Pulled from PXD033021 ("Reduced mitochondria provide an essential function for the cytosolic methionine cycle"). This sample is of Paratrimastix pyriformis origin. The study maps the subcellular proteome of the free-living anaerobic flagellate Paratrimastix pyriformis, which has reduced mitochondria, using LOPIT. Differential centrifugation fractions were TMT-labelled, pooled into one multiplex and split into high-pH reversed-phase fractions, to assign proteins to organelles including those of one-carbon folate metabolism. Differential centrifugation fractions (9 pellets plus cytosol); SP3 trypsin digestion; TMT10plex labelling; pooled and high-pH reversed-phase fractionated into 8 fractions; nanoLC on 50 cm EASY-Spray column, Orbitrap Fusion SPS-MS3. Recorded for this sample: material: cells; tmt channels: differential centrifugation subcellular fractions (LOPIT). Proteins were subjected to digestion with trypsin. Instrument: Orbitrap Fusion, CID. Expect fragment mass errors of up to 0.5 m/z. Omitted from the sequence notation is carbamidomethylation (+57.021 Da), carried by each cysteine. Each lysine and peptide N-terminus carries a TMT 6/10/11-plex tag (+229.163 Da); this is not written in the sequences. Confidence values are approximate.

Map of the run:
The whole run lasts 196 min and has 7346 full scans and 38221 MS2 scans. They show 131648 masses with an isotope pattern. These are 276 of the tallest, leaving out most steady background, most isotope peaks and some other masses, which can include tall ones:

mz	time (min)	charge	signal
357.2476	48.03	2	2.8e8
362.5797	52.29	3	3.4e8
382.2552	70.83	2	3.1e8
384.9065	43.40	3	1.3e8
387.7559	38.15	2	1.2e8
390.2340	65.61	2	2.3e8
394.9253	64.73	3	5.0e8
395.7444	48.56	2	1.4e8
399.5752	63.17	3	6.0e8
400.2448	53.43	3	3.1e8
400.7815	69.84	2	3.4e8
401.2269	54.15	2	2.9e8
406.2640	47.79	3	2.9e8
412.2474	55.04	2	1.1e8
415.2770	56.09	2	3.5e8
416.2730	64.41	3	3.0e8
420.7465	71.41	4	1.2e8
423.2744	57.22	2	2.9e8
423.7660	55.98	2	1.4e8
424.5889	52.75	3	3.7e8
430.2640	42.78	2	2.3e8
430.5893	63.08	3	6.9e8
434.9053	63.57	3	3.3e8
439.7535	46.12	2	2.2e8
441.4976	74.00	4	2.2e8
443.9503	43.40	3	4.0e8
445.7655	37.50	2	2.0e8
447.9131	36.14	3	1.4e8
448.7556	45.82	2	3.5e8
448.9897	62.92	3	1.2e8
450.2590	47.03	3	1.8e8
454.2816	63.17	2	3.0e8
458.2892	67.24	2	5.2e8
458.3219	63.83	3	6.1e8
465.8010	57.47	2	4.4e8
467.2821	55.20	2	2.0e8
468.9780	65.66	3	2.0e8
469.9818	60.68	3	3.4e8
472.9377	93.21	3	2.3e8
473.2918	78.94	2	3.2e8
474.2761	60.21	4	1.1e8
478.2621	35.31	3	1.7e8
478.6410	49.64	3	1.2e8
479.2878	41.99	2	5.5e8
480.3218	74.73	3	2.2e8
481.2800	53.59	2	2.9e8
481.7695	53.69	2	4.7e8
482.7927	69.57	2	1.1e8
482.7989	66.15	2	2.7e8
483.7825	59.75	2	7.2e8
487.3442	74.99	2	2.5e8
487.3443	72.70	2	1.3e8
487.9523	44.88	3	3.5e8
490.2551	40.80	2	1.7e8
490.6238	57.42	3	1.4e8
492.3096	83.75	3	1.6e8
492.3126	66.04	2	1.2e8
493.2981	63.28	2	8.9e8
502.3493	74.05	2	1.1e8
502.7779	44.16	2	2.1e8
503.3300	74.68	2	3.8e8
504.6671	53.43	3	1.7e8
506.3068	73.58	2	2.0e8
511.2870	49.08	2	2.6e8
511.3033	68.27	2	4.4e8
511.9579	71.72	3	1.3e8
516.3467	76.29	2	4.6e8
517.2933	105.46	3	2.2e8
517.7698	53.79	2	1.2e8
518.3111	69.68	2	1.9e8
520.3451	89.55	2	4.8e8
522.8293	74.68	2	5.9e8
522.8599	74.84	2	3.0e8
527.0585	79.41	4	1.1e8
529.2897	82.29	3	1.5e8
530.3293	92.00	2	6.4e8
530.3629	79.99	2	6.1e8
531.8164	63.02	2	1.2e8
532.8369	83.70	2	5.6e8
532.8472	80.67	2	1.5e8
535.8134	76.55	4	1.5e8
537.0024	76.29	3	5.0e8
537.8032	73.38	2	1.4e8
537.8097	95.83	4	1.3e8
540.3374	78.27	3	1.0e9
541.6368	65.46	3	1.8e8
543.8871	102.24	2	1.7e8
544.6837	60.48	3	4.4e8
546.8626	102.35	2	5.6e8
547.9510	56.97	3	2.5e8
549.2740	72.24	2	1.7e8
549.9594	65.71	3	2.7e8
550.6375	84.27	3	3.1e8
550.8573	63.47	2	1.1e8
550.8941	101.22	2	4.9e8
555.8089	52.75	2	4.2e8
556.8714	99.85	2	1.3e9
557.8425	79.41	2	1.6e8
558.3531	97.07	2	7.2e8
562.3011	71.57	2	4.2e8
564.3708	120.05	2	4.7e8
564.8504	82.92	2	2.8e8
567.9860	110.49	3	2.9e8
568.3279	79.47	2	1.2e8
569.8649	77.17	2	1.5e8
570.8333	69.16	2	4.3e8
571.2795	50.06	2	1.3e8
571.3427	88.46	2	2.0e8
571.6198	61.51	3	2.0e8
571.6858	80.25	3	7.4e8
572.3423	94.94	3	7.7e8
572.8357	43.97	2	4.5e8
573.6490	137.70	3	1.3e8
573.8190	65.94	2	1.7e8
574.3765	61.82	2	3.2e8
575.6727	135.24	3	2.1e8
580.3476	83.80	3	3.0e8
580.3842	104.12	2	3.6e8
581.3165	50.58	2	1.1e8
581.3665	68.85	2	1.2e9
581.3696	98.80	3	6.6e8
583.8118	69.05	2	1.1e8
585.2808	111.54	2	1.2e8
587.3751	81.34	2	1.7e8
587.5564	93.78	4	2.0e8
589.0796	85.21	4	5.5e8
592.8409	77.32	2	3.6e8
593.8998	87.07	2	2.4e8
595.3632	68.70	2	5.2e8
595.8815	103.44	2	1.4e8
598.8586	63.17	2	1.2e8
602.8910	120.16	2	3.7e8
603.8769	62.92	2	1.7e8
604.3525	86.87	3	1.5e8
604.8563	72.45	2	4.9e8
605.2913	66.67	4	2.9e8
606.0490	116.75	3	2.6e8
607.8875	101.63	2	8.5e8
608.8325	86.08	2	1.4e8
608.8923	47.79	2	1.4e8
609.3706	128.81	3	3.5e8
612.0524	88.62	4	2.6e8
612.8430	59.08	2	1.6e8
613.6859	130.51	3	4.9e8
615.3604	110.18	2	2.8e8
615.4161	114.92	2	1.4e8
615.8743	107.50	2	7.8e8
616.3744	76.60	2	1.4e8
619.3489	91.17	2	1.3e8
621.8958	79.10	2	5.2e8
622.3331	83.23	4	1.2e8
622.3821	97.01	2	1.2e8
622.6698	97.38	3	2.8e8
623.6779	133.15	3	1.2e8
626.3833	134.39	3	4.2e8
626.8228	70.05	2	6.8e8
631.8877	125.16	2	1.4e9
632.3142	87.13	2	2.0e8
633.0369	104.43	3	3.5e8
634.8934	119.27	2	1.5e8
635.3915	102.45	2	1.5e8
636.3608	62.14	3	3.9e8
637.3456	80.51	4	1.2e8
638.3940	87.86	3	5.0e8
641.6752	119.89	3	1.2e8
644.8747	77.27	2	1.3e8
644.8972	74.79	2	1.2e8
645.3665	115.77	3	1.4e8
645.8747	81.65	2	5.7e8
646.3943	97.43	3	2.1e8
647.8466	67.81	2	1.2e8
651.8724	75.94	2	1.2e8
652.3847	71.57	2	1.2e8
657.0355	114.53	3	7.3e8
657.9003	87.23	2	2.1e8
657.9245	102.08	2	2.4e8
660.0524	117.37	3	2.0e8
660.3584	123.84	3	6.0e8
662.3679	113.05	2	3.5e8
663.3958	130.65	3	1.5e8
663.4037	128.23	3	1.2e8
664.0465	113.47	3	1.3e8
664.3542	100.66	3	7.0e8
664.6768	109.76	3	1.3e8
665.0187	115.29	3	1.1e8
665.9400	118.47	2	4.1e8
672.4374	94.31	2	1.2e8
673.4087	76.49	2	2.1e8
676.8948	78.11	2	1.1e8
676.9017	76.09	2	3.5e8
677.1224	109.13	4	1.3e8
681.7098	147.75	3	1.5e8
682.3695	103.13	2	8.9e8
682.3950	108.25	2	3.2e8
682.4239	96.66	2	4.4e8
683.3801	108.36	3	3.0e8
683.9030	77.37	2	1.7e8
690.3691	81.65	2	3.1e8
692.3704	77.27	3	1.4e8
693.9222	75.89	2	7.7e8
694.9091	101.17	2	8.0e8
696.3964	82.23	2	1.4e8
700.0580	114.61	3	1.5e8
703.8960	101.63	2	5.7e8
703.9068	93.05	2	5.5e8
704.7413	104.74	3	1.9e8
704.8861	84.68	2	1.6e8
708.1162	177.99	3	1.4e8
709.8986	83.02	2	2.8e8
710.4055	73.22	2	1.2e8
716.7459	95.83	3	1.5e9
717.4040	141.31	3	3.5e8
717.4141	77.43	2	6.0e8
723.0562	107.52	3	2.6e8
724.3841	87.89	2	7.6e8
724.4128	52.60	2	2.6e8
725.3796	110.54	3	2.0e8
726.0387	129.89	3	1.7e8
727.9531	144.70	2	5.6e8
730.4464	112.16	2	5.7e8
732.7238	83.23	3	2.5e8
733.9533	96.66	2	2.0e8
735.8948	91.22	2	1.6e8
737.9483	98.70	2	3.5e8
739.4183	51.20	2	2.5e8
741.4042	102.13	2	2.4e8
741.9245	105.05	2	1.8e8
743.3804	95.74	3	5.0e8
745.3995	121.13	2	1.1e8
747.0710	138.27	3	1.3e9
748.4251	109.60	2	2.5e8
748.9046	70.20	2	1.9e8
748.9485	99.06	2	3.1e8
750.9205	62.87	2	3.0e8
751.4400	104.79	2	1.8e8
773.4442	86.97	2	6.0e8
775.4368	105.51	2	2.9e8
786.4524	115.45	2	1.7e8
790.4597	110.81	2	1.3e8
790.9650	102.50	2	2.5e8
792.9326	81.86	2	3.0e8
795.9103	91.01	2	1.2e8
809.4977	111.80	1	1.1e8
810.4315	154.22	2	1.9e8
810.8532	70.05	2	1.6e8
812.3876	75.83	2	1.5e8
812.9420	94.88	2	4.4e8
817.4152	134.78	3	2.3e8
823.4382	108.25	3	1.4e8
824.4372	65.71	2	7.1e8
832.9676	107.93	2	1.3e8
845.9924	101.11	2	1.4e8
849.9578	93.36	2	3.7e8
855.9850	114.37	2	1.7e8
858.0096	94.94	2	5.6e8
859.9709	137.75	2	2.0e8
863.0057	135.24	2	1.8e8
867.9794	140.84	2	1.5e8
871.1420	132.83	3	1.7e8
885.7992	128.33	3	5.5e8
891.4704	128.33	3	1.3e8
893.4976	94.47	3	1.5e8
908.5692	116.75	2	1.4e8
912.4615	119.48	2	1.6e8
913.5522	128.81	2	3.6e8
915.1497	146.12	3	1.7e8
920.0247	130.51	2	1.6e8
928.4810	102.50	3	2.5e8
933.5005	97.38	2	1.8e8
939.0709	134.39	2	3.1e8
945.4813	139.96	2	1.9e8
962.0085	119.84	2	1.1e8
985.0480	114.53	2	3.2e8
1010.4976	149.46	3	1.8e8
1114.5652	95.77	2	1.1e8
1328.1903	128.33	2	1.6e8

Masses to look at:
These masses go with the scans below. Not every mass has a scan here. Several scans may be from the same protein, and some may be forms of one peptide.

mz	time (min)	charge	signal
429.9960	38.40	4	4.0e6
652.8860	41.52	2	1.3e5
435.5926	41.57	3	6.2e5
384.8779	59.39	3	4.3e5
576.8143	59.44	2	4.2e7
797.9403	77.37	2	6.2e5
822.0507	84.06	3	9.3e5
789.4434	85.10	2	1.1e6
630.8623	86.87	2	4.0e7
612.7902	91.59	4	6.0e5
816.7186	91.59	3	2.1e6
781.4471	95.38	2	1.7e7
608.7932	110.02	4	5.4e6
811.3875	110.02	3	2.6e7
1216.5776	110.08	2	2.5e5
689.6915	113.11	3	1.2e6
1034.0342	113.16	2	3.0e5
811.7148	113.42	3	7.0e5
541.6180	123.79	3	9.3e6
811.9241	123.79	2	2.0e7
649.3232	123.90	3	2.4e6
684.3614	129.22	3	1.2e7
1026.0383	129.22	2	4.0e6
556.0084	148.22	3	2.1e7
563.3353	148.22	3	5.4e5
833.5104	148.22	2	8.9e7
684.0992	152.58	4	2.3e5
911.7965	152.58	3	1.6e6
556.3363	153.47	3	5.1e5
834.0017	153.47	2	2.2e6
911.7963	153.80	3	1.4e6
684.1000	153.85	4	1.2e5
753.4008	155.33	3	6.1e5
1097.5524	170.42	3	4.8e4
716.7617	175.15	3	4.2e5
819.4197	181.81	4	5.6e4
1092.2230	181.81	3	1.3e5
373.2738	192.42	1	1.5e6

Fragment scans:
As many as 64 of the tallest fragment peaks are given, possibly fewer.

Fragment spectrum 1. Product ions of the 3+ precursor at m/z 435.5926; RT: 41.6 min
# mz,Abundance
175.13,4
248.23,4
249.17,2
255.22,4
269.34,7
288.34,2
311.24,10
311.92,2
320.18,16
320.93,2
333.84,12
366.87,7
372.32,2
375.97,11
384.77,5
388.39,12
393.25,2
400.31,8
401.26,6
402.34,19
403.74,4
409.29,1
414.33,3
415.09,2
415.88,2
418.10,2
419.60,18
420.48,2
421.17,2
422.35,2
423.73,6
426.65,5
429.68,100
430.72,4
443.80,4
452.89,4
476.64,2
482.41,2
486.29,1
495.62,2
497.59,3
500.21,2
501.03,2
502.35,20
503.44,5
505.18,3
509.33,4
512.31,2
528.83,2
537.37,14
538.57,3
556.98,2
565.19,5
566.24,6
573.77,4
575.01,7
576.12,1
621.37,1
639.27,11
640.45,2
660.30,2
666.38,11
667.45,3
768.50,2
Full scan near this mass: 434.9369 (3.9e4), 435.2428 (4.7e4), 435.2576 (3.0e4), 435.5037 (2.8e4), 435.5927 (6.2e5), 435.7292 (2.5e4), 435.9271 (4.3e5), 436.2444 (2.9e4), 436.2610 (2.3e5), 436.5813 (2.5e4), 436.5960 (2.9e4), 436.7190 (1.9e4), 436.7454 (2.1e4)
Marked peaks: 175.13 y1, 288.34 y2, 502.35 y4, 639.27 y5, 320.18 y5^2, 768.50 y6, 384.77 y6^2, 400.31 b2, 537.37 b3, 666.38 b4, 333.84 b4^2, 402.34 b5^2, 452.89 b6^2, 311.24 y5-18^2, 375.97 y6-18^2, 429.68 p-18^3, 503.44 y4+i, 640.45 y5+i, 667.45 b4+i
Assignment: GLHEHTILR, 99%
Source protein: Glutamine synthetase (PAPYR_6825, A0ABQ8UJ02)

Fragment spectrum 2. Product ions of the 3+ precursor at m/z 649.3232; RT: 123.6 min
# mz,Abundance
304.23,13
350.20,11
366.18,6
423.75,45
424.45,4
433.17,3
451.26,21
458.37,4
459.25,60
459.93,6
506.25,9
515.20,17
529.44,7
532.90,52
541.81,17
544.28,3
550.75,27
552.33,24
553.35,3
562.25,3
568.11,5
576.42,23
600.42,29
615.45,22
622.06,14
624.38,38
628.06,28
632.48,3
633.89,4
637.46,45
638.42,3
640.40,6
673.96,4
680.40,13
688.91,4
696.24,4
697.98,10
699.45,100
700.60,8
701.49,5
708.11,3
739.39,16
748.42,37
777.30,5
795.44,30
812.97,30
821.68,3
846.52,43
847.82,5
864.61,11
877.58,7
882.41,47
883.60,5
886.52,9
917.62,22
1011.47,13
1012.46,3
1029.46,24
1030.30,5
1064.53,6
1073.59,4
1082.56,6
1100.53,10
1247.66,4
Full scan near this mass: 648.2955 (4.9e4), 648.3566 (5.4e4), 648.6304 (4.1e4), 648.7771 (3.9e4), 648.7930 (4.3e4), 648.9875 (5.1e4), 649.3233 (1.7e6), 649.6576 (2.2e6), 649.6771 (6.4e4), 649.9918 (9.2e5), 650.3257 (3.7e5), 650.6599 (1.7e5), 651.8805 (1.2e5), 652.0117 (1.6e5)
Marked peaks: 304.23 y2, 451.26 y3, 552.33 y4, 680.40 y5, 795.44 y6, 882.41 y7, 1029.46 y8, 515.20 y8^2, 1100.53 y9, 550.75 y9^2, 1247.66 y10, 624.38 y10^2, 673.96 y11^2, 458.37 b2, 529.44 b3, 600.42 b4, 699.45 b5, 350.20 b5^2, 846.52 b6, 423.75 b6^2, 917.62 b7, 459.25 b7^2, 1064.53 b8, 532.90 b8^2, 576.42 b9^2, 633.89 b10^2, 697.98 b11^2, 748.42 b12^2, 886.52 b14^2, 777.30 y6-18, 1011.47 y8-18, 506.25 y8-18^2, 541.81 y9-18^2, 615.45 y10-18^2, 688.91 b11-18^2, 739.39 b12-18^2, 812.97 b13-18^2, 877.58 b14-18^2, 553.35 y4+i, 700.60 b5+i, 883.60 y7+i, 1030.30 y8+i
Assignment: DIAAVFAM[Oxidation]SDQTFER, 99%
Source protein: Glutamine synthetase (PAPYR_6825, A0ABQ8UJ02)

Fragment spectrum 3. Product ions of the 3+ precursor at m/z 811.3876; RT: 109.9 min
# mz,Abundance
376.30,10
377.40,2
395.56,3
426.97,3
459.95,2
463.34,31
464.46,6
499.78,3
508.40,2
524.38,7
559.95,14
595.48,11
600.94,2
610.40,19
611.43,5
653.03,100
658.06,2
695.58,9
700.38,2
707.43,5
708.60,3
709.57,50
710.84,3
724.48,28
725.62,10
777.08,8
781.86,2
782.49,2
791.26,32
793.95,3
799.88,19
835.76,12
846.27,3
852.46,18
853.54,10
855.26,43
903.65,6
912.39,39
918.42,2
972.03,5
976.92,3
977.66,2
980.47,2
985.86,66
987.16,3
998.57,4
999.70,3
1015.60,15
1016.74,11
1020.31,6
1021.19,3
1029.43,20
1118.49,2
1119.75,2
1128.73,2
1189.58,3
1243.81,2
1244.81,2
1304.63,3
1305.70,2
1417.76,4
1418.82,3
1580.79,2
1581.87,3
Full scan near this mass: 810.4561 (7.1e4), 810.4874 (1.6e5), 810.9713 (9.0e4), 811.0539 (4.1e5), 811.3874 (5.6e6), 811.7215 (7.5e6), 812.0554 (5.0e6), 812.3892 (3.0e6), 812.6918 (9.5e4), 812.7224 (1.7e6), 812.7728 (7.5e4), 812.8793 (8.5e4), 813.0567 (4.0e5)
Marked peaks: 376.30 y1, 463.34 y2, 610.40 y3, 724.48 y4, 852.46 y5, 426.97 y5^2, 1015.60 y6, 508.40 y6^2, 1128.73 y7, 1243.81 y8, 658.06 y9^2, 918.42 b5, 524.38 b6^2, 1118.49 b7, 559.95 b7^2, 1189.58 b8, 595.48 b8^2, 1304.63 b9, 653.03 b9^2, 1417.76 b10, 709.57 b10^2, 1580.79 b11, 791.26 b11^2, 855.26 b12^2, 912.39 b13^2, 985.86 b14^2, 707.43 y4-17, 998.57 y6-17, 781.86 b11-18^2, 1029.43 b6-18 or b15^2, 377.40 y1+i, 464.46 y2+i, 611.43 y3+i, 725.62 y4+i, 853.54 y5+i, 999.70 y6-17+i, 1016.74 y6+i, 1244.81 y8+i, 1305.70 b9+i, 1418.82 b10+i, 1581.87 b11+i
Assignment: MHCMEEAADLYQNFSK, 99%
Source protein: Glutamine synthetase (PAPYR_6825, A0ABQ8UJ02)

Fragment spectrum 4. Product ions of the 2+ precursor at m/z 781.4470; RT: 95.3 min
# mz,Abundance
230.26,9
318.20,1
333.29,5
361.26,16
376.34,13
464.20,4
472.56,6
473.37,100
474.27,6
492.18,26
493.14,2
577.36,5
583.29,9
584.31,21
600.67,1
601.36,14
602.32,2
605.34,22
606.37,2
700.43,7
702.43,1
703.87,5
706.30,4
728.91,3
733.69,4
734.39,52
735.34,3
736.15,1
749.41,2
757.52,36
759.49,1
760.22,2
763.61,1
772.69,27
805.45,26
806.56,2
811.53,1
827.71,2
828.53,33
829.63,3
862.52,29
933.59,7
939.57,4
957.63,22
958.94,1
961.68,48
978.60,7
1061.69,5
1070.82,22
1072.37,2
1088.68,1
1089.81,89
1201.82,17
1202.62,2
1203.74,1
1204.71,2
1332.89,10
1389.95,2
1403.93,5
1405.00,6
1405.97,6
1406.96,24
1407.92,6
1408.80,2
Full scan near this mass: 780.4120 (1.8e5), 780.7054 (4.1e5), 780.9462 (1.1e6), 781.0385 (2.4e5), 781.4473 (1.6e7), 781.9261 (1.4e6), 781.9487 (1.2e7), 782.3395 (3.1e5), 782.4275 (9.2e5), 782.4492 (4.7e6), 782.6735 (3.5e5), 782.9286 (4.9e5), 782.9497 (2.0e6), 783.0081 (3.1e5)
Marked peaks: 376.34 y1, 473.37 y2, 601.36 y3, 700.43 y4, 757.52 y5, 828.53 y6, 957.63 y7, 1070.82 y8, 1201.82 y9, 361.26 b1, 492.18 b2, 605.34 b3, 734.39 b4, 805.45 b5, 862.52 b6, 961.68 b7, 583.29 y3-18, 584.31 y3-17, 939.57 y7-18, 333.29 a1, 464.20 a2, 577.36 a3, 706.30 a4, 933.59 a7, 1061.69 a8, 772.69 p-18^2, 493.14 b2+i, 602.32 y3+i, 606.37 b3+i, 735.34 b4+i, 806.56 b5+i, 829.63 y6+i, 1202.62 y9+i
Assignment: MMLEAGVQPK, 99%
Source protein: Glutamine synthetase (PAPYR_6825, A0ABQ8UJ02)

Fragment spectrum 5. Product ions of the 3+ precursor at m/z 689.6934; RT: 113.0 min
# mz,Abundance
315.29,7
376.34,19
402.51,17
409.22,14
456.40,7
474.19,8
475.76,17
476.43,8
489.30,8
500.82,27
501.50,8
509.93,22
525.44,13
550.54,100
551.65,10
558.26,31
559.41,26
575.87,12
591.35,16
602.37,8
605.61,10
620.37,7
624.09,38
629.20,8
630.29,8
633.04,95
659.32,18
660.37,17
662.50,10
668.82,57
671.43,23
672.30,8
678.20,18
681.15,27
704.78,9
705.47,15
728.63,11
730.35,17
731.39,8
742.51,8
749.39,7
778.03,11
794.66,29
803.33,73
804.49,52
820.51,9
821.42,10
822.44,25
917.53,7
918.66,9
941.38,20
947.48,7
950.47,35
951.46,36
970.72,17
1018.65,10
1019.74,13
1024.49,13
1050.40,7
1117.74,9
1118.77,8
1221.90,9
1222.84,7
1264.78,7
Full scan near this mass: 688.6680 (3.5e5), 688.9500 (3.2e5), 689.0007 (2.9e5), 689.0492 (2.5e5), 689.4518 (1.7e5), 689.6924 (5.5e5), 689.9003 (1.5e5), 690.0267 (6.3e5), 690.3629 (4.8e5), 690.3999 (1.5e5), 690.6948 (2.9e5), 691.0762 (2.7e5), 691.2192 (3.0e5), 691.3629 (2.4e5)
Marked peaks: 591.35 y5, 803.33 y7, 950.47 y8, 475.76 y8^2, 525.44 y9^2, 575.87 y10^2, 602.37 b4, 917.53 b7, 1018.65 b8, 509.93 b8^2, 1117.74 b9, 1264.78 b10, 633.04 b10^2, 671.43 b5-18, 500.82 b8-18^2, 550.54 b9-18^2, 624.09 b10-18^2, 672.30 b5-18+i, 1118.77 b9+i
Assignment: SITASDLTVM[Oxidation]PDPATFR, 90%
Source protein: Glutamine synthetase (PAPYR_6825, A0ABQ8UJ02)

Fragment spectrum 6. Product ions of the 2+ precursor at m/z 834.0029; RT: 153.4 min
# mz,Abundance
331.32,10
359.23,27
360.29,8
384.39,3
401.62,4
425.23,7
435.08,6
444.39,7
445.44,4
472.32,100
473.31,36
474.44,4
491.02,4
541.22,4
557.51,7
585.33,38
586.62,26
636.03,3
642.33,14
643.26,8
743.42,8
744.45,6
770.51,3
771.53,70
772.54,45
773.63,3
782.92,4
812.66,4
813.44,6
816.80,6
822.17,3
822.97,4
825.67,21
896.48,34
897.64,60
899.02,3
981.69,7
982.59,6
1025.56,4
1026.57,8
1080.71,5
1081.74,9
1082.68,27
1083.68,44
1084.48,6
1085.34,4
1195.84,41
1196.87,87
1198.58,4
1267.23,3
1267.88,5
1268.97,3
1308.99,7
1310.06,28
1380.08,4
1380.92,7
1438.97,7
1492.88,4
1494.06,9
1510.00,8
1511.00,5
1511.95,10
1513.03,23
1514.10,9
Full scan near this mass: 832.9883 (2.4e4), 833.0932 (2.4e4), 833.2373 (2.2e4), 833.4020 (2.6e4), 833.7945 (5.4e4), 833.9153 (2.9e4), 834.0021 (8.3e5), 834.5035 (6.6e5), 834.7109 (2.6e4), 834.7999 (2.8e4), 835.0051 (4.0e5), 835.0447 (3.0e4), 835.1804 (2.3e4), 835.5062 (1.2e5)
Marked peaks: 896.48 y8, 1025.56 y9, 1082.68 y10, 1195.84 y11, 1308.99 y12, 359.23 b1, 585.33 b3, 642.33 b4, 771.53 b5, 981.69 b7, 1080.71 b8, 1492.88 b12, 384.39 y3-17, 331.32 a1, 444.39 a2, 557.51 a3, 743.42 a5, 472.32 y4 or b2, 360.29 b1+i, 643.26 b4+i, 772.54 b5+i
Assignment: ELLGQ[Deamidated]PLVDALIR, 98%
Source protein: Glutamine synthetase (PAPYR_6825, A0ABQ8UJ02)

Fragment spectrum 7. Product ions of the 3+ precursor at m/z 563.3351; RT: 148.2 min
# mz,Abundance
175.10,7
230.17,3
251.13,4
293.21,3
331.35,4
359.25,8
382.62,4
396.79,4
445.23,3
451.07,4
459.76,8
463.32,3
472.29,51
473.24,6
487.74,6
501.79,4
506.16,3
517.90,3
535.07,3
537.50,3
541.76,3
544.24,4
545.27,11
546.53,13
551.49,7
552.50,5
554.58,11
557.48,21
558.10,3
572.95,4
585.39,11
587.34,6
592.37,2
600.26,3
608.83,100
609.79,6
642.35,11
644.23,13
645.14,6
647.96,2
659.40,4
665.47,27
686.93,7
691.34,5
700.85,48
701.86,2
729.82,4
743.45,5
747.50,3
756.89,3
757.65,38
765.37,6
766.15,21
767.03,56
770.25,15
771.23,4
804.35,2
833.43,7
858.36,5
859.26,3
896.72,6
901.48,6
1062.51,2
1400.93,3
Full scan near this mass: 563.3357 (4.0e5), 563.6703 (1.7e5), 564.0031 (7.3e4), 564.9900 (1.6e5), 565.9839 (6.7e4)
Compared with scan 6, the neutral mass is about 20.99 Da heavier. The peaks in common include that scan's b1, b3 and b4.
Marked peaks: 175.10 y1, 459.76 y8^2, 665.47 y12^2, 359.25 b1, 585.39 b3, 642.35 b4, 770.25 b5, 644.23 b10^2, 1400.93 b11, 700.85 b11^2, 757.65 b12^2, 592.37 y5-17, 691.34 y6-17, 901.48 y8-17, 472.29 y4 or b2, 608.83 y11^2 or b9^2, 771.23 b5+i
Assignment: ELLGQPLVDALIR, carrying a sodium ion in place of a proton (+21.982 Da) at an undetermined site, 90%
Source protein: Glutamine synthetase (PAPYR_6825, A0ABQ8UJ02)

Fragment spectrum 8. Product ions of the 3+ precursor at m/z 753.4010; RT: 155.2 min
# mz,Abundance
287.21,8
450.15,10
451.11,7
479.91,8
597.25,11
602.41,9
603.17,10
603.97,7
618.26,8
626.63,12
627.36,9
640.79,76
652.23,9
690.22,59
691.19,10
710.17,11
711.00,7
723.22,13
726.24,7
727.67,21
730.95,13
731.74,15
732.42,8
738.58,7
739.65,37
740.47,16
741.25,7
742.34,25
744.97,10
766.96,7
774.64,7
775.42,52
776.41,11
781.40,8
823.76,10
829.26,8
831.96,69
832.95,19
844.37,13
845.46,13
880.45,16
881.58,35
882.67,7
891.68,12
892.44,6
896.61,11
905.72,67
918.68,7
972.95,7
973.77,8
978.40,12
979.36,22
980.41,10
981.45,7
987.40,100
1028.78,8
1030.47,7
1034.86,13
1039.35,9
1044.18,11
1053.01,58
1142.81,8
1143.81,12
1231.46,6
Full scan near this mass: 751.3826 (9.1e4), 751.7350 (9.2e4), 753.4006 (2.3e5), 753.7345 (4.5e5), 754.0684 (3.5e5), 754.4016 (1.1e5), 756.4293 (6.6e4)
Marked peaks: 450.15 y3, 597.25 y4, 710.17 y5, 781.40 y6, 880.45 y7, 979.36 y8, 602.41 b4, 844.37 b6, 640.79 b10^2, 690.22 b11^2, 739.65 b12^2, 775.42 b13^2, 831.96 b14^2, 287.21 b1 or y2, 980.41 y8+i
Assignment: GTVDELLANHVVALFYMH, 99%
Source protein: Xaa-Pro dipeptidase (PAPYR_15, A0ABQ8V168)

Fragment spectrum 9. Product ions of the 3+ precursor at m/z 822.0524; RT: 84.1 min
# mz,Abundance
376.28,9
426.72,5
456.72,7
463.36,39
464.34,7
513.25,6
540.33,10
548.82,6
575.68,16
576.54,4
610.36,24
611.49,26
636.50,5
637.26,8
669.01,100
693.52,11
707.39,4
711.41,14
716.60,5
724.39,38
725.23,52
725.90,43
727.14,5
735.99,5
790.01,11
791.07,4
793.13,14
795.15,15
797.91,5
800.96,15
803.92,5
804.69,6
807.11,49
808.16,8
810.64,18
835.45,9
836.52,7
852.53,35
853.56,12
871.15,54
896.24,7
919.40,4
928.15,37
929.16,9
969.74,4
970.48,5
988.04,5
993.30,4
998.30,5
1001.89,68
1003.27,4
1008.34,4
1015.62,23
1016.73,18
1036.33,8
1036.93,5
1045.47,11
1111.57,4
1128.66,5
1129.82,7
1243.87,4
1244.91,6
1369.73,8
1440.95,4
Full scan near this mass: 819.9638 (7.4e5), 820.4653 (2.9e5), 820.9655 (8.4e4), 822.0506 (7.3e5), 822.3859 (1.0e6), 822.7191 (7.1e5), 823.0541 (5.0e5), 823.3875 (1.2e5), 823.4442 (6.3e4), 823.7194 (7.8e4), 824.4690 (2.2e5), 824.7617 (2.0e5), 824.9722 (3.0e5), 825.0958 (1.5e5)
Against scan 3, this peptide measures about 31.99 Da heavier. Recurring here: that scan's y1, y2, y3, y4, y5, y6 and y7. Moved by the same mass, divided by the ion's charge: scan 3's b6^2 to 540.33, b7^2 to 575.68, b8^2 to 611.49, b9^2 to 669.01, b10^2 to 725.23.
Marked peaks: 376.28 y1, 463.36 y2, 610.36 y3, 724.39 y4, 852.53 y5, 1015.62 y6, 1128.66 y7, 693.52 y10^2, 896.24 y13^2, 540.33 b6^2, 575.68 b7^2, 611.49 b8^2, 669.01 b9^2, 725.23 b10^2, 807.11 b11^2, 871.15 b12^2, 928.15 b13^2, 1001.89 b14^2, 707.39 y4-17, 835.45 y5-17, 1111.57 y7-17, 797.91 b11-18^2, 464.34 y2+i, 853.56 y5+i, 1016.73 y6+i
Assignment: M[Oxidation]HCM[Oxidation]EEAADLYQNFSK, 99%
Source protein: Glutamine synthetase (PAPYR_6825, A0ABQ8UJ02)

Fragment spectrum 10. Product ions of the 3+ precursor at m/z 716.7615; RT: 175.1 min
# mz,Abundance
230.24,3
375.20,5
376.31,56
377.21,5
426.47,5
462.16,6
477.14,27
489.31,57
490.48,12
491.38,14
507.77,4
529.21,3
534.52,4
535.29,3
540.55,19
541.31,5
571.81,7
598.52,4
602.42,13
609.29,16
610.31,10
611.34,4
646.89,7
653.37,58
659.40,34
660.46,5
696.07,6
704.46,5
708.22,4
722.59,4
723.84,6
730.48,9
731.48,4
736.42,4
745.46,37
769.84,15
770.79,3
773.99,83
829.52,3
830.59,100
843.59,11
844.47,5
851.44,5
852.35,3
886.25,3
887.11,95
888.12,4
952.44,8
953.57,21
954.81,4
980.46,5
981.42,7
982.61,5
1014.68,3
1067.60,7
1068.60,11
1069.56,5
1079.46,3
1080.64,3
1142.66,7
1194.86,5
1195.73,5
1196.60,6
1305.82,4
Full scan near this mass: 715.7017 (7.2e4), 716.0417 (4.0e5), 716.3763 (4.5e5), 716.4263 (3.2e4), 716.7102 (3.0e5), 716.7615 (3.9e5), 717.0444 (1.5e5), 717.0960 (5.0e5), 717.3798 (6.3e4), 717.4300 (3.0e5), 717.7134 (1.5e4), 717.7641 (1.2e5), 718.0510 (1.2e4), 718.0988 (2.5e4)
Marked peaks: 376.31 y1, 489.31 y2, 602.42 y3, 659.40 y4, 730.48 y5, 843.59 y6, 529.21 b3, 1014.68 b8, 507.77 b8^2, 1142.66 b9, 571.81 b9^2, 745.46 b12^2, 773.99 b13^2, 830.59 b14^2, 887.11 b15^2, 736.42 b12-18^2, 653.37 b10^2 or y10^2, 377.21 y1+i, 490.48 y2+i, 660.46 y4+i
Assignment: EGLSDIGLQYIAGLLK, 99%
Source protein: Glutamine synthetase (PAPYR_6825, A0ABQ8UJ02)

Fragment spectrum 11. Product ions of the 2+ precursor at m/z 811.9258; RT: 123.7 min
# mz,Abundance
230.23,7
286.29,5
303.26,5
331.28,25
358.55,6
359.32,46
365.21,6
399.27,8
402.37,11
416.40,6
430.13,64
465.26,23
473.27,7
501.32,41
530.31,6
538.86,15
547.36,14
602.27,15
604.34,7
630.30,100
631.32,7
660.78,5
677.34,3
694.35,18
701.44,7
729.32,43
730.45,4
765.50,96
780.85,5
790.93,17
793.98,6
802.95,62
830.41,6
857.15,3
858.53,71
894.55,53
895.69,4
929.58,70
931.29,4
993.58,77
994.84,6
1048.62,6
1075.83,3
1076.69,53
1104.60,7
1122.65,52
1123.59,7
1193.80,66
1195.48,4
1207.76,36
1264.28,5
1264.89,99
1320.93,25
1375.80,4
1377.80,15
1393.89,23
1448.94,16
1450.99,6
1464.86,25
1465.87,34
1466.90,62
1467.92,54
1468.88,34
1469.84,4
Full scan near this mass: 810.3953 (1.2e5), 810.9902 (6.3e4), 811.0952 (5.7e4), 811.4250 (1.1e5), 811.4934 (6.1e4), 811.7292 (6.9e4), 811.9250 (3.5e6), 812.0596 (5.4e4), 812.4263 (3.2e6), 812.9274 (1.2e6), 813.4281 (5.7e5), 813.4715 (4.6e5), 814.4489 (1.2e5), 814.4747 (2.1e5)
Marked peaks: 303.26 y3, 416.40 y4, 547.36 y5, 694.35 y6, 765.50 y7, 894.55 y8, 993.58 y9, 1122.65 y10, 1193.80 y11, 1264.89 y12, 359.32 b1, 430.13 b2, 501.32 b3, 630.30 b4, 729.32 b5, 858.53 b6, 929.58 b7, 1076.69 b8, 1207.76 b9, 1320.93 b10, 1377.80 b11, 1448.94 b12, 286.29 y3-17, 399.27 y4-17, 530.31 y5-17, 677.34 y6-17, 1104.60 y10-18, 331.28 a1, 402.37 a2, 473.27 a3, 602.27 a4, 701.44 a5, 1048.62 a8, 802.95 p-18^2, 631.32 b4+i, 730.45 b5+i, 895.69 y8+i, 1123.59 y10+i
Assignment: EAAEVEAFMLGAR, 99%
Source protein: Xaa-Pro dipeptidase (PAPYR_15, A0ABQ8V168)

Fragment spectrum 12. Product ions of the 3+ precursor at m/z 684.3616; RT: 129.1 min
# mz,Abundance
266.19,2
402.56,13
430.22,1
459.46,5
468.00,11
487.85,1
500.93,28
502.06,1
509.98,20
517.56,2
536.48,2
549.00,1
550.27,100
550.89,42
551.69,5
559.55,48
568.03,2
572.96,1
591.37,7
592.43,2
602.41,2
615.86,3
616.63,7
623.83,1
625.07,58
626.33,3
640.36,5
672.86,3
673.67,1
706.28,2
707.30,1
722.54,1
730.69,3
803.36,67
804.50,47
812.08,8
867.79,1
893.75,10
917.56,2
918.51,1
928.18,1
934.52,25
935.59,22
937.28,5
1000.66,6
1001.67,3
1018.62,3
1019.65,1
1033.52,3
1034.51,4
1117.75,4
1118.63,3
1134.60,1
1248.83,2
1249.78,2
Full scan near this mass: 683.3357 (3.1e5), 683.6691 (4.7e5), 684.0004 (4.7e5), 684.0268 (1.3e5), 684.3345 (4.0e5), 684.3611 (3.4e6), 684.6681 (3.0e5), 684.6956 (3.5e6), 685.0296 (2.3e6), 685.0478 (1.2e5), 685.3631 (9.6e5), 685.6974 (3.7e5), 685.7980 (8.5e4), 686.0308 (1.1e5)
Relative to scan 5, this peptide measures about 16.00 Da lighter. Recurring here: that scan's b4, b7, b8, b8^2, b9, y5 and y7. Moved by the same mass, divided by the ion's charge: that scan's b10 to 1248.83, b10^2 to 625.07, y8 to 934.52, y8^2 to 468.00.
Marked peaks: 591.37 y5, 803.36 y7, 934.52 y8, 468.00 y8^2, 1033.52 y9, 1134.60 y10, 602.41 b4, 917.56 b7, 1018.62 b8, 509.98 b8^2, 1117.75 b9, 559.55 b9^2, 1248.83 b10, 625.07 b10^2, 672.86 y12-18^2, 1000.66 b8-18, 500.93 b8-18^2, 550.27 b9-18^2, 592.43 y5+i, 918.51 b7+i, 1001.67 b8-18+i, 1019.65 b8+i, 1118.63 b9+i
Assignment: SITASDLTVMPDPATFR, 99%
Source protein: Glutamine synthetase (PAPYR_6825, A0ABQ8UJ02)

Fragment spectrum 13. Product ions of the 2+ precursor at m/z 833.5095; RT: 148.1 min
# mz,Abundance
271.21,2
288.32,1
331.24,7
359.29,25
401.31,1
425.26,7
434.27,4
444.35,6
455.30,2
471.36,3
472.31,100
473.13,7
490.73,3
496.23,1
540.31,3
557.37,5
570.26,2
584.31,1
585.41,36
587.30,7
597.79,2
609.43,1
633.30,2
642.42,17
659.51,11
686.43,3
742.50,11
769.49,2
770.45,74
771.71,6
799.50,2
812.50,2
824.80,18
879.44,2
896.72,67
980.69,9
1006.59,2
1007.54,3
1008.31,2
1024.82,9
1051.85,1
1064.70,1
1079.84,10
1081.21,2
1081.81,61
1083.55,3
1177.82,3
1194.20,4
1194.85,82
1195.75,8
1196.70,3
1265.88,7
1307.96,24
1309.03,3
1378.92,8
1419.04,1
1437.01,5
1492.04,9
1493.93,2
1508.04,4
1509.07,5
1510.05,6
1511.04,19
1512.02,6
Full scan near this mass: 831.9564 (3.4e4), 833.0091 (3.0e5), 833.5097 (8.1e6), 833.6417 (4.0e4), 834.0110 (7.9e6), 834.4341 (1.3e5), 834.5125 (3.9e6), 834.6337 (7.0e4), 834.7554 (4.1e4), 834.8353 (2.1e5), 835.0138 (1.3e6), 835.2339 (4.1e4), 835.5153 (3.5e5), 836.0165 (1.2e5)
Relative to scan 6, this peptide measures about 0.99 Da lighter. Shared peaks include that scan's b1, b3, b4 and y8.
Marked peaks: 288.32 y2, 587.30 y5, 686.43 y6, 896.72 y8, 1024.82 y9, 1081.81 y10, 1194.85 y11, 1307.96 y12, 359.29 b1, 585.41 b3, 642.42 b4, 770.45 b5, 980.69 b7, 1079.84 b8, 1265.88 b10, 1378.92 b11, 1492.04 b12, 271.21 y2-17, 331.24 a1, 444.35 a2, 557.37 a3, 742.50 a5, 472.31 y4 or b2, 824.80 p-18^2, 1195.75 y11+i, 1309.03 y12+i
Assignment: ELLGQPLVDALIR, 99%
Source protein: Glutamine synthetase (PAPYR_6825, A0ABQ8UJ02)

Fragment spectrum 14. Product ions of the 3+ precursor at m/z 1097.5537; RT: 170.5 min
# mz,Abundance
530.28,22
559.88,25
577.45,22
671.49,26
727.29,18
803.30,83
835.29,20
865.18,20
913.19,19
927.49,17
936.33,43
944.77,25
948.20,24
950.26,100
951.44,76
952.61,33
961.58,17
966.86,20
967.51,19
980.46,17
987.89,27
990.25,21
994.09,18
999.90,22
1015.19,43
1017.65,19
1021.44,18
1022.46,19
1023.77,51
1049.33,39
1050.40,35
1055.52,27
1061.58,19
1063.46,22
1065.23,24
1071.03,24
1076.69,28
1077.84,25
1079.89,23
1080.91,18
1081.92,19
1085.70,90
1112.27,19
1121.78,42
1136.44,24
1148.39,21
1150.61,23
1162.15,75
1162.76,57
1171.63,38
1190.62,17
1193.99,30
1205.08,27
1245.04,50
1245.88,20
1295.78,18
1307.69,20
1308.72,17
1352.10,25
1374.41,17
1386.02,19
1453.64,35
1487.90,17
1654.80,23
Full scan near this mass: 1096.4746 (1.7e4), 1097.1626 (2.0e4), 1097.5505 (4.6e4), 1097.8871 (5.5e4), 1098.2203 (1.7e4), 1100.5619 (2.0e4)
Relative to scan 5, the neutral mass is about 1223.58 Da heavier. Shared peaks include scan 5's y7 and y8. Moved by the same mass, divided by the ion's charge: scan 5's b8^2 to 1121.78 (b21^2 here), b10^2 to 1245.04 (b23^2 here).
Marked peaks: 803.30 y7, 950.26 y8, 1049.33 y9, 1150.61 y10, 1307.69 y25^2, 1386.02 y27^2, 1487.90 y29^2, 936.33 b8, 1136.44 b10, 1453.64 b13, 1071.03 b20^2, 1121.78 b21^2, 1245.04 b23^2, 1162.15 b22-18^2, 951.44 y8+i
Assignment: SGFGVDGSSIGFLSITASDLTVM[Oxidation]PDPATFR, 90%
Source protein: Glutamine synthetase (PAPYR_6825, A0ABQ8UJ02)

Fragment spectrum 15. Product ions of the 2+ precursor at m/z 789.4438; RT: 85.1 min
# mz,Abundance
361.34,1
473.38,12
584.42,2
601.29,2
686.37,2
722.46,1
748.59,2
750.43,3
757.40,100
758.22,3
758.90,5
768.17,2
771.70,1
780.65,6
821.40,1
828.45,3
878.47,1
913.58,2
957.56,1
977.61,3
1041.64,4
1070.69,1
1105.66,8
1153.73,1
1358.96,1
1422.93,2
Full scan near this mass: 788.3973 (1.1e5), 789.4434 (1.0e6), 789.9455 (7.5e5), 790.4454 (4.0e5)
Compared with scan 4, the neutral mass is about 15.99 Da heavier. Recurring here: scan 4's b1, y2, y5 and y6. Moved by the same mass: scan 4's b4 to 750.43, b5 to 821.40, b6 to 878.47, b7 to 977.61.
Marked peaks: 473.38 y2, 757.40 y5, 828.45 y6, 361.34 b1, 750.43 b4, 821.40 b5, 878.47 b6, 977.61 b7, 1105.66 b8, 780.65 p-18^2, 758.22 y5+i
Assignment: MM[Oxidation]LEAGVQPK, 80%; M[Oxidation]MLEAGVQPK, 15%
Source protein: Glutamine synthetase (PAPYR_6825, A0ABQ8UJ02)

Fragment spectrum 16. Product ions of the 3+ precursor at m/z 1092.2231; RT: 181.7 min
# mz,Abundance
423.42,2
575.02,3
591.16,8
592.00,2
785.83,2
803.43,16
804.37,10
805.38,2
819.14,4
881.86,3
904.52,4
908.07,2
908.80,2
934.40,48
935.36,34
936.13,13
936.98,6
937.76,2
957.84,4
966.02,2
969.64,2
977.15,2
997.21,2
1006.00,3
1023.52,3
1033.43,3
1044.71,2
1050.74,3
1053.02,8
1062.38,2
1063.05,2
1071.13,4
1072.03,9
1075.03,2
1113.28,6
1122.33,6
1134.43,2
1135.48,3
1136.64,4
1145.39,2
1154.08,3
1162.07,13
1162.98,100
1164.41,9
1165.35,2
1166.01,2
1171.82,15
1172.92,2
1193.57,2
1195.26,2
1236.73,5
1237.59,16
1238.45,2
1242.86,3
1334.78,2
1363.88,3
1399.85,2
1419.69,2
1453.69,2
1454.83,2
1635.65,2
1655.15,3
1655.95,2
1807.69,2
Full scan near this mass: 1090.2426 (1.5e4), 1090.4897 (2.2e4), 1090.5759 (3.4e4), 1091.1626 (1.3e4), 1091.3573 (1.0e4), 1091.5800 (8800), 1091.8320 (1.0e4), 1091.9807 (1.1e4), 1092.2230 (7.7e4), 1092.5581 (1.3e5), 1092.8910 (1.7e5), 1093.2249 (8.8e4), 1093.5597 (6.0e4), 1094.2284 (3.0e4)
Relative to scan 14, this peptide measures about 15.99 Da lighter. Shared peaks include that scan's b10, b20^2 and y7. Moved by the same mass, divided by the ion's charge: that scan's b23^2 to 1236.73, y8 to 934.40, y9 to 1033.43.
Marked peaks: 591.16 y5, 803.43 y7, 934.40 y8, 1033.43 y9, 1023.52 b9, 1136.64 b10, 1193.57 b11, 1071.13 b20^2, 1236.73 b23^2, 904.52 b17-18^2, 1162.07 b22-18^2, 592.00 y5+i, 804.37 y7+i, 935.36 y8+i
Assignment: SGFGVDGSSIGFLSITASDLTVMPDPATFR, 90%
Source protein: Glutamine synthetase (PAPYR_6825, A0ABQ8UJ02)

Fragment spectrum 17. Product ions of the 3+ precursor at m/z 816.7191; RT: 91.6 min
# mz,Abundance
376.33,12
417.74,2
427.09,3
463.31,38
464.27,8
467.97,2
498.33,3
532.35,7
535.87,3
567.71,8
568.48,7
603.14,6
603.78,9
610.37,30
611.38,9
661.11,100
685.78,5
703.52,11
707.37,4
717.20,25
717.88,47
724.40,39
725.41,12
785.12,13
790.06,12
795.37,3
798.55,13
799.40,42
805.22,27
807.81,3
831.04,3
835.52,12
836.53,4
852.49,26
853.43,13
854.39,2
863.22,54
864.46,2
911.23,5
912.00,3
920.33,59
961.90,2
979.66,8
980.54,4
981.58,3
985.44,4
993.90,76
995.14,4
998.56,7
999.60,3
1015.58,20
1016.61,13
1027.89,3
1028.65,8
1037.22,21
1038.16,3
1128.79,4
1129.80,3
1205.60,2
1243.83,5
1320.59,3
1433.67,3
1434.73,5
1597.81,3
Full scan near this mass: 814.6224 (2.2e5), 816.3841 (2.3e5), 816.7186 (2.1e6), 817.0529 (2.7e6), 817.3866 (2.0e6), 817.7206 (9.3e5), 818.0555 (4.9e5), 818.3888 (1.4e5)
Compared with scan 9, the neutral mass is about 16.00 Da lighter. The peaks in common include that scan's y1, y2, y3, y4, y5 and y6. Shifted by that mass, divided by the ion's charge: scan 9's b6^2 to 532.35, b7^2 to 567.71, b9^2 to 661.11, b10^2 to 717.20, b12^2 to 863.22.
Marked peaks: 376.33 y1, 463.31 y2, 610.37 y3, 724.40 y4, 852.49 y5, 1015.58 y6, 498.33 b2, 805.22 b4, 532.35 b6^2, 567.71 b7^2, 1205.60 b8, 1320.59 b9, 661.11 b9^2, 1433.67 b10, 717.20 b10^2, 863.22 b12^2, 920.33 b13^2, 993.90 b14^2, 1037.22 b15^2, 707.37 y4-17, 835.52 y5-17, 998.56 y6-17, 790.06 b11-18^2, 1027.89 b15-18^2, 464.27 y2+i, 611.38 y3+i, 725.41 y4+i, 836.53 y5-17+i, 853.43 y5+i, 999.60 y6-17+i, 1016.61 y6+i
Assignment: MHCM[Oxidation]EEAADLYQNFSK, 85%; M[Oxidation]HCMEEAADLYQNFSK, 15%
Source protein: Glutamine synthetase (PAPYR_6825, A0ABQ8UJ02)

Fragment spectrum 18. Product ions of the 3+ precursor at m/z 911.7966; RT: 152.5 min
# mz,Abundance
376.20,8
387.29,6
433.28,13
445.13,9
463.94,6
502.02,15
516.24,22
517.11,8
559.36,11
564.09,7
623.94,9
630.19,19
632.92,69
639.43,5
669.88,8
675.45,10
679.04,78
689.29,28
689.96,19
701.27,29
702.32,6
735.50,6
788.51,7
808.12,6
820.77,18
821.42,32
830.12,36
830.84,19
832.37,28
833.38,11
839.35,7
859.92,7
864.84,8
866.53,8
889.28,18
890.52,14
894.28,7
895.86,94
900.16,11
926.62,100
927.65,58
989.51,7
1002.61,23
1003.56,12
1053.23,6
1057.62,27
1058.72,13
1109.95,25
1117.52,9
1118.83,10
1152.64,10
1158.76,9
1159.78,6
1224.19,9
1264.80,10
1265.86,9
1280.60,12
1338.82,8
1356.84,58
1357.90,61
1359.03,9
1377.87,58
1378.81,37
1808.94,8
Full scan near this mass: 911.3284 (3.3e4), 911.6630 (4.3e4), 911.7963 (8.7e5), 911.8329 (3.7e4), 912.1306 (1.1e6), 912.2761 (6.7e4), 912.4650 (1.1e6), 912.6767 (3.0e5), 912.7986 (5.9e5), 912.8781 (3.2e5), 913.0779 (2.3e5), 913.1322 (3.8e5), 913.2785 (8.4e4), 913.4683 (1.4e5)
Marked peaks: 387.29 y3, 516.24 y4, 926.62 y8, 463.94 y8^2, 1057.62 y9, 1158.76 y10, 1356.84 y12, 679.04 y12^2, 735.50 y13^2, 866.53 y15^2, 559.36 b3, 701.27 b5, 832.37 b6, 889.28 b7, 1002.61 b8, 502.02 b8^2, 1117.52 b9, 1264.80 b10, 632.92 b10^2, 1377.87 b11, 689.29 b11^2, 788.51 b13^2, 839.35 b14^2, 1109.95 b19^2, 1280.60 b22^2, 1338.82 y12-18, 669.88 y12-18^2, 830.12 b14-18^2, 895.86 b15-18^2, 630.19 b4 or y11^2, 517.11 y4+i, 702.32 b5+i, 833.38 b6+i, 927.65 y8+i, 1003.56 b8+i, 1058.72 y9+i, 1159.78 y10+i, 1265.86 b10+i, 1357.90 y12+i, 1378.81 b11+i
Assignment: EEAAAMGIDM[Oxidation]LPTTMPEAIEVLR, 99%
Source protein: Glutamine synthetase (PAPYR_6825, A0ABQ8UJ02)

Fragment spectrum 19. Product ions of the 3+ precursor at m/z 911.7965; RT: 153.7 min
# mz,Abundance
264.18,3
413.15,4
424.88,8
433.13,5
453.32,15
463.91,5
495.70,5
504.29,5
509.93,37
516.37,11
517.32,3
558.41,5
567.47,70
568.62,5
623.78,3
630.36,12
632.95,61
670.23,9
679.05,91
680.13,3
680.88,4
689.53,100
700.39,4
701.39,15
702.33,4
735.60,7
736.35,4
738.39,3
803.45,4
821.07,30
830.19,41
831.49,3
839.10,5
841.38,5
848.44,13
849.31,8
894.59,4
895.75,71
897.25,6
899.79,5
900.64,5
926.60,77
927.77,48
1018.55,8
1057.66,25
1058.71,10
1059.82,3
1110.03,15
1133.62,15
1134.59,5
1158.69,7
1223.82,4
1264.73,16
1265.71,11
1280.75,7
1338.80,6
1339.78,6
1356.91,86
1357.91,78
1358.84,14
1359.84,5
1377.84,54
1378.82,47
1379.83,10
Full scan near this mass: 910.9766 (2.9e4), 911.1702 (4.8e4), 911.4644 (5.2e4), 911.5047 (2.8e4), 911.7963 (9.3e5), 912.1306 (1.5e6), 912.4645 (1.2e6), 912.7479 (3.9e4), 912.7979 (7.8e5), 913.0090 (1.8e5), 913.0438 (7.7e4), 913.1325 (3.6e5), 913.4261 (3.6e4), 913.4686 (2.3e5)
The same precursor as scan 18. A modification may sit on another residue here, which would move the fragments between the two sites. Shared peaks include scan 18's y4, y8, y8^2, y9, y10, y12, y12^2 and y13^2.
Marked peaks: 516.37 y4, 700.39 y6, 926.60 y8, 463.91 y8^2, 1057.66 y9, 1158.69 y10, 1356.91 y12, 679.05 y12^2, 735.60 y13^2, 701.39 b5, 848.44 b6, 453.32 b7^2, 1018.55 b8, 509.93 b8^2, 1133.62 b9, 567.47 b9^2, 1264.73 b10, 632.95 b10^2, 1377.84 b11, 689.53 b11^2, 839.10 b14^2, 1110.03 b19^2, 1223.82 b21^2, 1338.80 y12-18, 830.19 b14-18^2, 895.75 b15-18^2, 630.36 b4 or y11^2, 670.23 y12-18^2 or y12-17^2, 517.32 y4+i, 702.33 b5+i, 849.31 b6+i, 927.77 y8+i, 1058.71 y9+i, 1134.59 b9+i, 1265.71 b10+i, 1357.91 y12+i, 1378.82 b11+i
Assignment: EEAAAM[Oxidation]GIDMLPTTMPEAIEVLR, 99%
Source protein: Glutamine synthetase (PAPYR_6825, A0ABQ8UJ02)

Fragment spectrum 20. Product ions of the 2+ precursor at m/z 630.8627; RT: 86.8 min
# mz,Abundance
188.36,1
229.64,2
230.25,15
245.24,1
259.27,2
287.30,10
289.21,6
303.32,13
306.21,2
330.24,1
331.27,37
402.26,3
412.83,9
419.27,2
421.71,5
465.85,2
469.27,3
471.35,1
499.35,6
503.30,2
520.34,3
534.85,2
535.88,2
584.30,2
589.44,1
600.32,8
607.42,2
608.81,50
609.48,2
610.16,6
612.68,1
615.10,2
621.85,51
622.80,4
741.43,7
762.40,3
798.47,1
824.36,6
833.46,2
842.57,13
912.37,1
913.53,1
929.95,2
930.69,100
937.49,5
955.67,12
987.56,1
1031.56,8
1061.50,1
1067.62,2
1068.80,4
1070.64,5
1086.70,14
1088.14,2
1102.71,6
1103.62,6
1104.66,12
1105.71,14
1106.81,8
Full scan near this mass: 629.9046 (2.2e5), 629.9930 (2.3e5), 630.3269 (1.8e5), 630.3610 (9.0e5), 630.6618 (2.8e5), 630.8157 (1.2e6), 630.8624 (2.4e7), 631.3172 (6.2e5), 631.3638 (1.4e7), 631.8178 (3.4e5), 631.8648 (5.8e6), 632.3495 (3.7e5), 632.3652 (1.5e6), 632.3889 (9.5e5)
Marked peaks: 306.21 y2, 419.27 y3, 520.34 y4, 762.40 y6, 833.46 y7, 930.69 y8, 331.27 b1, 499.35 b3, 741.43 b5, 842.57 b6, 955.67 b7, 1086.70 b8, 289.21 y2-17, 402.26 y3-17, 937.49 b7-18, 1068.80 b8-18, 303.32 a1, 621.85 p-18^2
Assignment: TPAEITIMR, 99%
Source protein: Xaa-Pro dipeptidase (PAPYR_15, A0ABQ8V168)

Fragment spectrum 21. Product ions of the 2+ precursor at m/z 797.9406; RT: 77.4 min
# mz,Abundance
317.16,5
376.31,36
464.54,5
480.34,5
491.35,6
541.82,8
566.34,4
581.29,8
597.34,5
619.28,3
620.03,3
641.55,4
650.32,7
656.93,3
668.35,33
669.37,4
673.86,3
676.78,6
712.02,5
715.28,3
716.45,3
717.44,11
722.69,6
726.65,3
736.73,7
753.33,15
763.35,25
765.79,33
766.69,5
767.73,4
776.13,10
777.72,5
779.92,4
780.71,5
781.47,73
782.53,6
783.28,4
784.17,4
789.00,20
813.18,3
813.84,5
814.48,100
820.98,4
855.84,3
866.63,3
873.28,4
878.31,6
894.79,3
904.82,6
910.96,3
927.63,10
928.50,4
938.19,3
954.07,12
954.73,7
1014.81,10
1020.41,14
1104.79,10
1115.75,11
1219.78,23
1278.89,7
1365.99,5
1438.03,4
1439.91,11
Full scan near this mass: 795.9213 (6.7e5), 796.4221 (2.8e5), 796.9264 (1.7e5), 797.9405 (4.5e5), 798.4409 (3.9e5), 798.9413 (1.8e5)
Marked peaks: 376.31 y1, 491.35 y2, 717.44 y4, 814.48 y5, 927.63 y6, 464.54 y6^2, 1014.81 y7, 1115.75 y8, 1278.89 y9, 317.16 b1, 480.34 b2, 581.29 b3, 668.35 b4, 781.47 b5, 1104.79 b8, 1219.78 b9, 650.32 b4-18, 763.35 b5-18, 789.00 p-18^2, 669.37 b4+i, 782.53 b5+i, 928.50 y6+i
Assignment: SYTSLPPEDK, 99%
Source protein: Glutamine synthetase (PAPYR_6825, A0ABQ8UJ02)

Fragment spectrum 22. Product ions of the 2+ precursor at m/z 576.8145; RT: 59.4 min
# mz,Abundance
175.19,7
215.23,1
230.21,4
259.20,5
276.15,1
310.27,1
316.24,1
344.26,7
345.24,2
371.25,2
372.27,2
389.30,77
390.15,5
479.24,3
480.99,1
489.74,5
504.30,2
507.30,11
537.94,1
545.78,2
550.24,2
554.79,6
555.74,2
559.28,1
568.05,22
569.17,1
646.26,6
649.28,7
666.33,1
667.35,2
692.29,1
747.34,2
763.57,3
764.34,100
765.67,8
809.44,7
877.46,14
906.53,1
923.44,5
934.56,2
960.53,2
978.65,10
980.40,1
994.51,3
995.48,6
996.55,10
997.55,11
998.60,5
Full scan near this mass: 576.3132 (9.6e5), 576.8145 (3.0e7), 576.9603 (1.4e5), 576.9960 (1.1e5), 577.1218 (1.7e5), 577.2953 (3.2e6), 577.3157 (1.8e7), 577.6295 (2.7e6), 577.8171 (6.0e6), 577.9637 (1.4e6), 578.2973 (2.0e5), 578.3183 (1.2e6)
Marked peaks: 175.19 y1, 276.15 y2, 389.30 y3, 646.26 y6, 809.44 y7, 344.26 b1, 507.30 b2, 649.28 b4, 764.34 b5, 877.46 b6, 978.65 b7, 259.20 y2-17, 371.25 y3-18, 372.27 y3-17, 747.34 b5-17, 960.53 b7-18, 479.24 a2, 568.05 p-18^2, 390.15 y3+i
Assignment: NYAADITR, 99%
Source protein: Xaa-Pro dipeptidase (PAPYR_15, A0ABQ8V168)

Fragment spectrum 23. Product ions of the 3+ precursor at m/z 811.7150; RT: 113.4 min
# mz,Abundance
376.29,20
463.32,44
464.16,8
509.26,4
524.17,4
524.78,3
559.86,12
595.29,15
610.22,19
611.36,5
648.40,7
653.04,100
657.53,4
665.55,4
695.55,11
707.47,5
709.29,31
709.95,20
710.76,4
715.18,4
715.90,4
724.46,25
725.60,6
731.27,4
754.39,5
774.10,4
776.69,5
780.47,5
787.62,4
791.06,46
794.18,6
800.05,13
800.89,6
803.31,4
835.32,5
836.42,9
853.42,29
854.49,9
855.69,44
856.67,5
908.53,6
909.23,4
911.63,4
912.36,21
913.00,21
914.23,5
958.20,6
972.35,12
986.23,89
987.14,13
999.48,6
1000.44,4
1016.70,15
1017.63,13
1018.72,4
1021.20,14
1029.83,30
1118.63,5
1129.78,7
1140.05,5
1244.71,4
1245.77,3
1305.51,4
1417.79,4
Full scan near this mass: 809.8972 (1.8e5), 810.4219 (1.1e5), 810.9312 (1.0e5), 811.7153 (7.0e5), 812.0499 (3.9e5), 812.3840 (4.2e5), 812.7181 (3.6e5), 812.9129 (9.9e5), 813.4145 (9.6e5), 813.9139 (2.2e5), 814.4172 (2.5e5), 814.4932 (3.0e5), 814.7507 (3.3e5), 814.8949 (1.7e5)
Compared with scan 3, this peptide measures about 0.98 Da heavier. Shared peaks include scan 3's b11^2, b12^2, b13^2, b14^2, y1, y2, y3 and y4.
Marked peaks: 376.29 y1, 463.32 y2, 610.22 y3, 724.46 y4, 853.42 y5, 1016.70 y6, 1244.71 y8, 559.86 b7^2, 595.29 b8^2, 653.04 b9^2, 709.29 b10^2, 791.06 b11^2, 855.69 b12^2, 912.36 b13^2, 986.23 b14^2, 1029.83 b15^2, 707.47 y4-17, 836.42 y5-17, 999.48 y6-17, 464.16 y2+i, 611.36 y3+i, 725.60 y4+i, 854.49 y5+i, 1000.44 y6-17+i, 1245.77 y8+i
Assignment: MHCMEEAADLYQ[Deamidated]NFSK, 90%; MHCMEEAADLYQN[Deamidated]FSK, 10%
Source protein: Glutamine synthetase (PAPYR_6825, A0ABQ8UJ02)

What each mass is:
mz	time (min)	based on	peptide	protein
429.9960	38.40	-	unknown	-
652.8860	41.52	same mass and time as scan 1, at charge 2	GLHEHTILR	Glutamine synthetase (A0ABQ8UJ02)
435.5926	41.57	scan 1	GLHEHTILR	Glutamine synthetase (A0ABQ8UJ02)
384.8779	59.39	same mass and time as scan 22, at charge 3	NYAADITR	Xaa-Pro dipeptidase (A0ABQ8V168)
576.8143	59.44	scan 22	NYAADITR	Xaa-Pro dipeptidase (A0ABQ8V168)
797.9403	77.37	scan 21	SYTSLPPEDK	Glutamine synthetase (A0ABQ8UJ02)
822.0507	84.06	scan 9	M[Oxidation]HCM[Oxidation]EEAADLYQNFSK	Glutamine synthetase (A0ABQ8UJ02)
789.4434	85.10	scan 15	MM[Oxidation]LEAGVQPK (site uncertain)	Glutamine synthetase (A0ABQ8UJ02)
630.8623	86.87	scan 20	TPAEITIMR	Xaa-Pro dipeptidase (A0ABQ8V168)
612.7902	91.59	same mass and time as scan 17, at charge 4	MHCM[Oxidation]EEAADLYQNFSK (site uncertain)	Glutamine synthetase (A0ABQ8UJ02)
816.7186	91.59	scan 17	MHCM[Oxidation]EEAADLYQNFSK (site uncertain)	Glutamine synthetase (A0ABQ8UJ02)
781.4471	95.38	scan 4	MMLEAGVQPK	Glutamine synthetase (A0ABQ8UJ02)
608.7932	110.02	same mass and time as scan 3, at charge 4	MHCMEEAADLYQNFSK	Glutamine synthetase (A0ABQ8UJ02)
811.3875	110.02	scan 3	MHCMEEAADLYQNFSK	Glutamine synthetase (A0ABQ8UJ02)
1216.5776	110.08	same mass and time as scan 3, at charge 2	MHCMEEAADLYQNFSK	Glutamine synthetase (A0ABQ8UJ02)
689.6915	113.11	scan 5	SITASDLTVM[Oxidation]PDPATFR	Glutamine synthetase (A0ABQ8UJ02)
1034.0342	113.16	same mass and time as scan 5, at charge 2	SITASDLTVM[Oxidation]PDPATFR	Glutamine synthetase (A0ABQ8UJ02)
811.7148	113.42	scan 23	MHCMEEAADLYQ[Deamidated]NFSK (site uncertain)	Glutamine synthetase (A0ABQ8UJ02)
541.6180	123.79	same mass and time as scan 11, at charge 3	EAAEVEAFMLGAR	Xaa-Pro dipeptidase (A0ABQ8V168)
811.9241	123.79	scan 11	EAAEVEAFMLGAR	Xaa-Pro dipeptidase (A0ABQ8V168)
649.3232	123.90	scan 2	DIAAVFAM[Oxidation]SDQTFER	Glutamine synthetase (A0ABQ8UJ02)
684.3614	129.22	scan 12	SITASDLTVMPDPATFR	Glutamine synthetase (A0ABQ8UJ02)
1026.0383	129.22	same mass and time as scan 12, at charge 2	SITASDLTVMPDPATFR	Glutamine synthetase (A0ABQ8UJ02)
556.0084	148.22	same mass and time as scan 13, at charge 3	ELLGQPLVDALIR	Glutamine synthetase (A0ABQ8UJ02)
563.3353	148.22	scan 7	ELLGQPLVDALIR, carrying a sodium ion in place of a proton (+21.982 Da) at an undetermined site	Glutamine synthetase (A0ABQ8UJ02)
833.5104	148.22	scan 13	ELLGQPLVDALIR	Glutamine synthetase (A0ABQ8UJ02)
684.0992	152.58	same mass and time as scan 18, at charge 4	EEAAAMGIDM[Oxidation]LPTTMPEAIEVLR	Glutamine synthetase (A0ABQ8UJ02)
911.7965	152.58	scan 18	EEAAAMGIDM[Oxidation]LPTTMPEAIEVLR	Glutamine synthetase (A0ABQ8UJ02)
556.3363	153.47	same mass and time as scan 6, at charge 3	ELLGQ[Deamidated]PLVDALIR	Glutamine synthetase (A0ABQ8UJ02)
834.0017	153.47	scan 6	ELLGQ[Deamidated]PLVDALIR	Glutamine synthetase (A0ABQ8UJ02)
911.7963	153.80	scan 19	EEAAAM[Oxidation]GIDMLPTTMPEAIEVLR	Glutamine synthetase (A0ABQ8UJ02)
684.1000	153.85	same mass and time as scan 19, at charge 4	EEAAAM[Oxidation]GIDMLPTTMPEAIEVLR	Glutamine synthetase (A0ABQ8UJ02)
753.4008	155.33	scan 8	GTVDELLANHVVALFYMH	Xaa-Pro dipeptidase (A0ABQ8V168)
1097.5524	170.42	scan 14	SGFGVDGSSIGFLSITASDLTVM[Oxidation]PDPATFR	Glutamine synthetase (A0ABQ8UJ02)
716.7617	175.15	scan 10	EGLSDIGLQYIAGLLK	Glutamine synthetase (A0ABQ8UJ02)
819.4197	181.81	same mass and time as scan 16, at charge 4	SGFGVDGSSIGFLSITASDLTVMPDPATFR	Glutamine synthetase (A0ABQ8UJ02)
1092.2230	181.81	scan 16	SGFGVDGSSIGFLSITASDLTVMPDPATFR	Glutamine synthetase (A0ABQ8UJ02)
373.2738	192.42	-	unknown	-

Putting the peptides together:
- Scans 1, 2, 3, 4, 5, 6, 7, 9, 10, 12, 13, 14, 15, 16, 17, 18, 19, 21 and 23: 10 peptides of Glutamine synthetase (PAPYR_6825, A0ABQ8UJ02). These scans cover residues 40-85, 153-162, 173-182, 241-249, 262-277, 281-295, 379-401 and 408-420 of its 435 residues.
- Scans 8, 11, 20 and 22: 4 peptides of Xaa-Pro dipeptidase (PAPYR_15, A0ABQ8V168). These scans cover residues 193-201, 286-293, 352-369 and 474-486 of its 488 residues.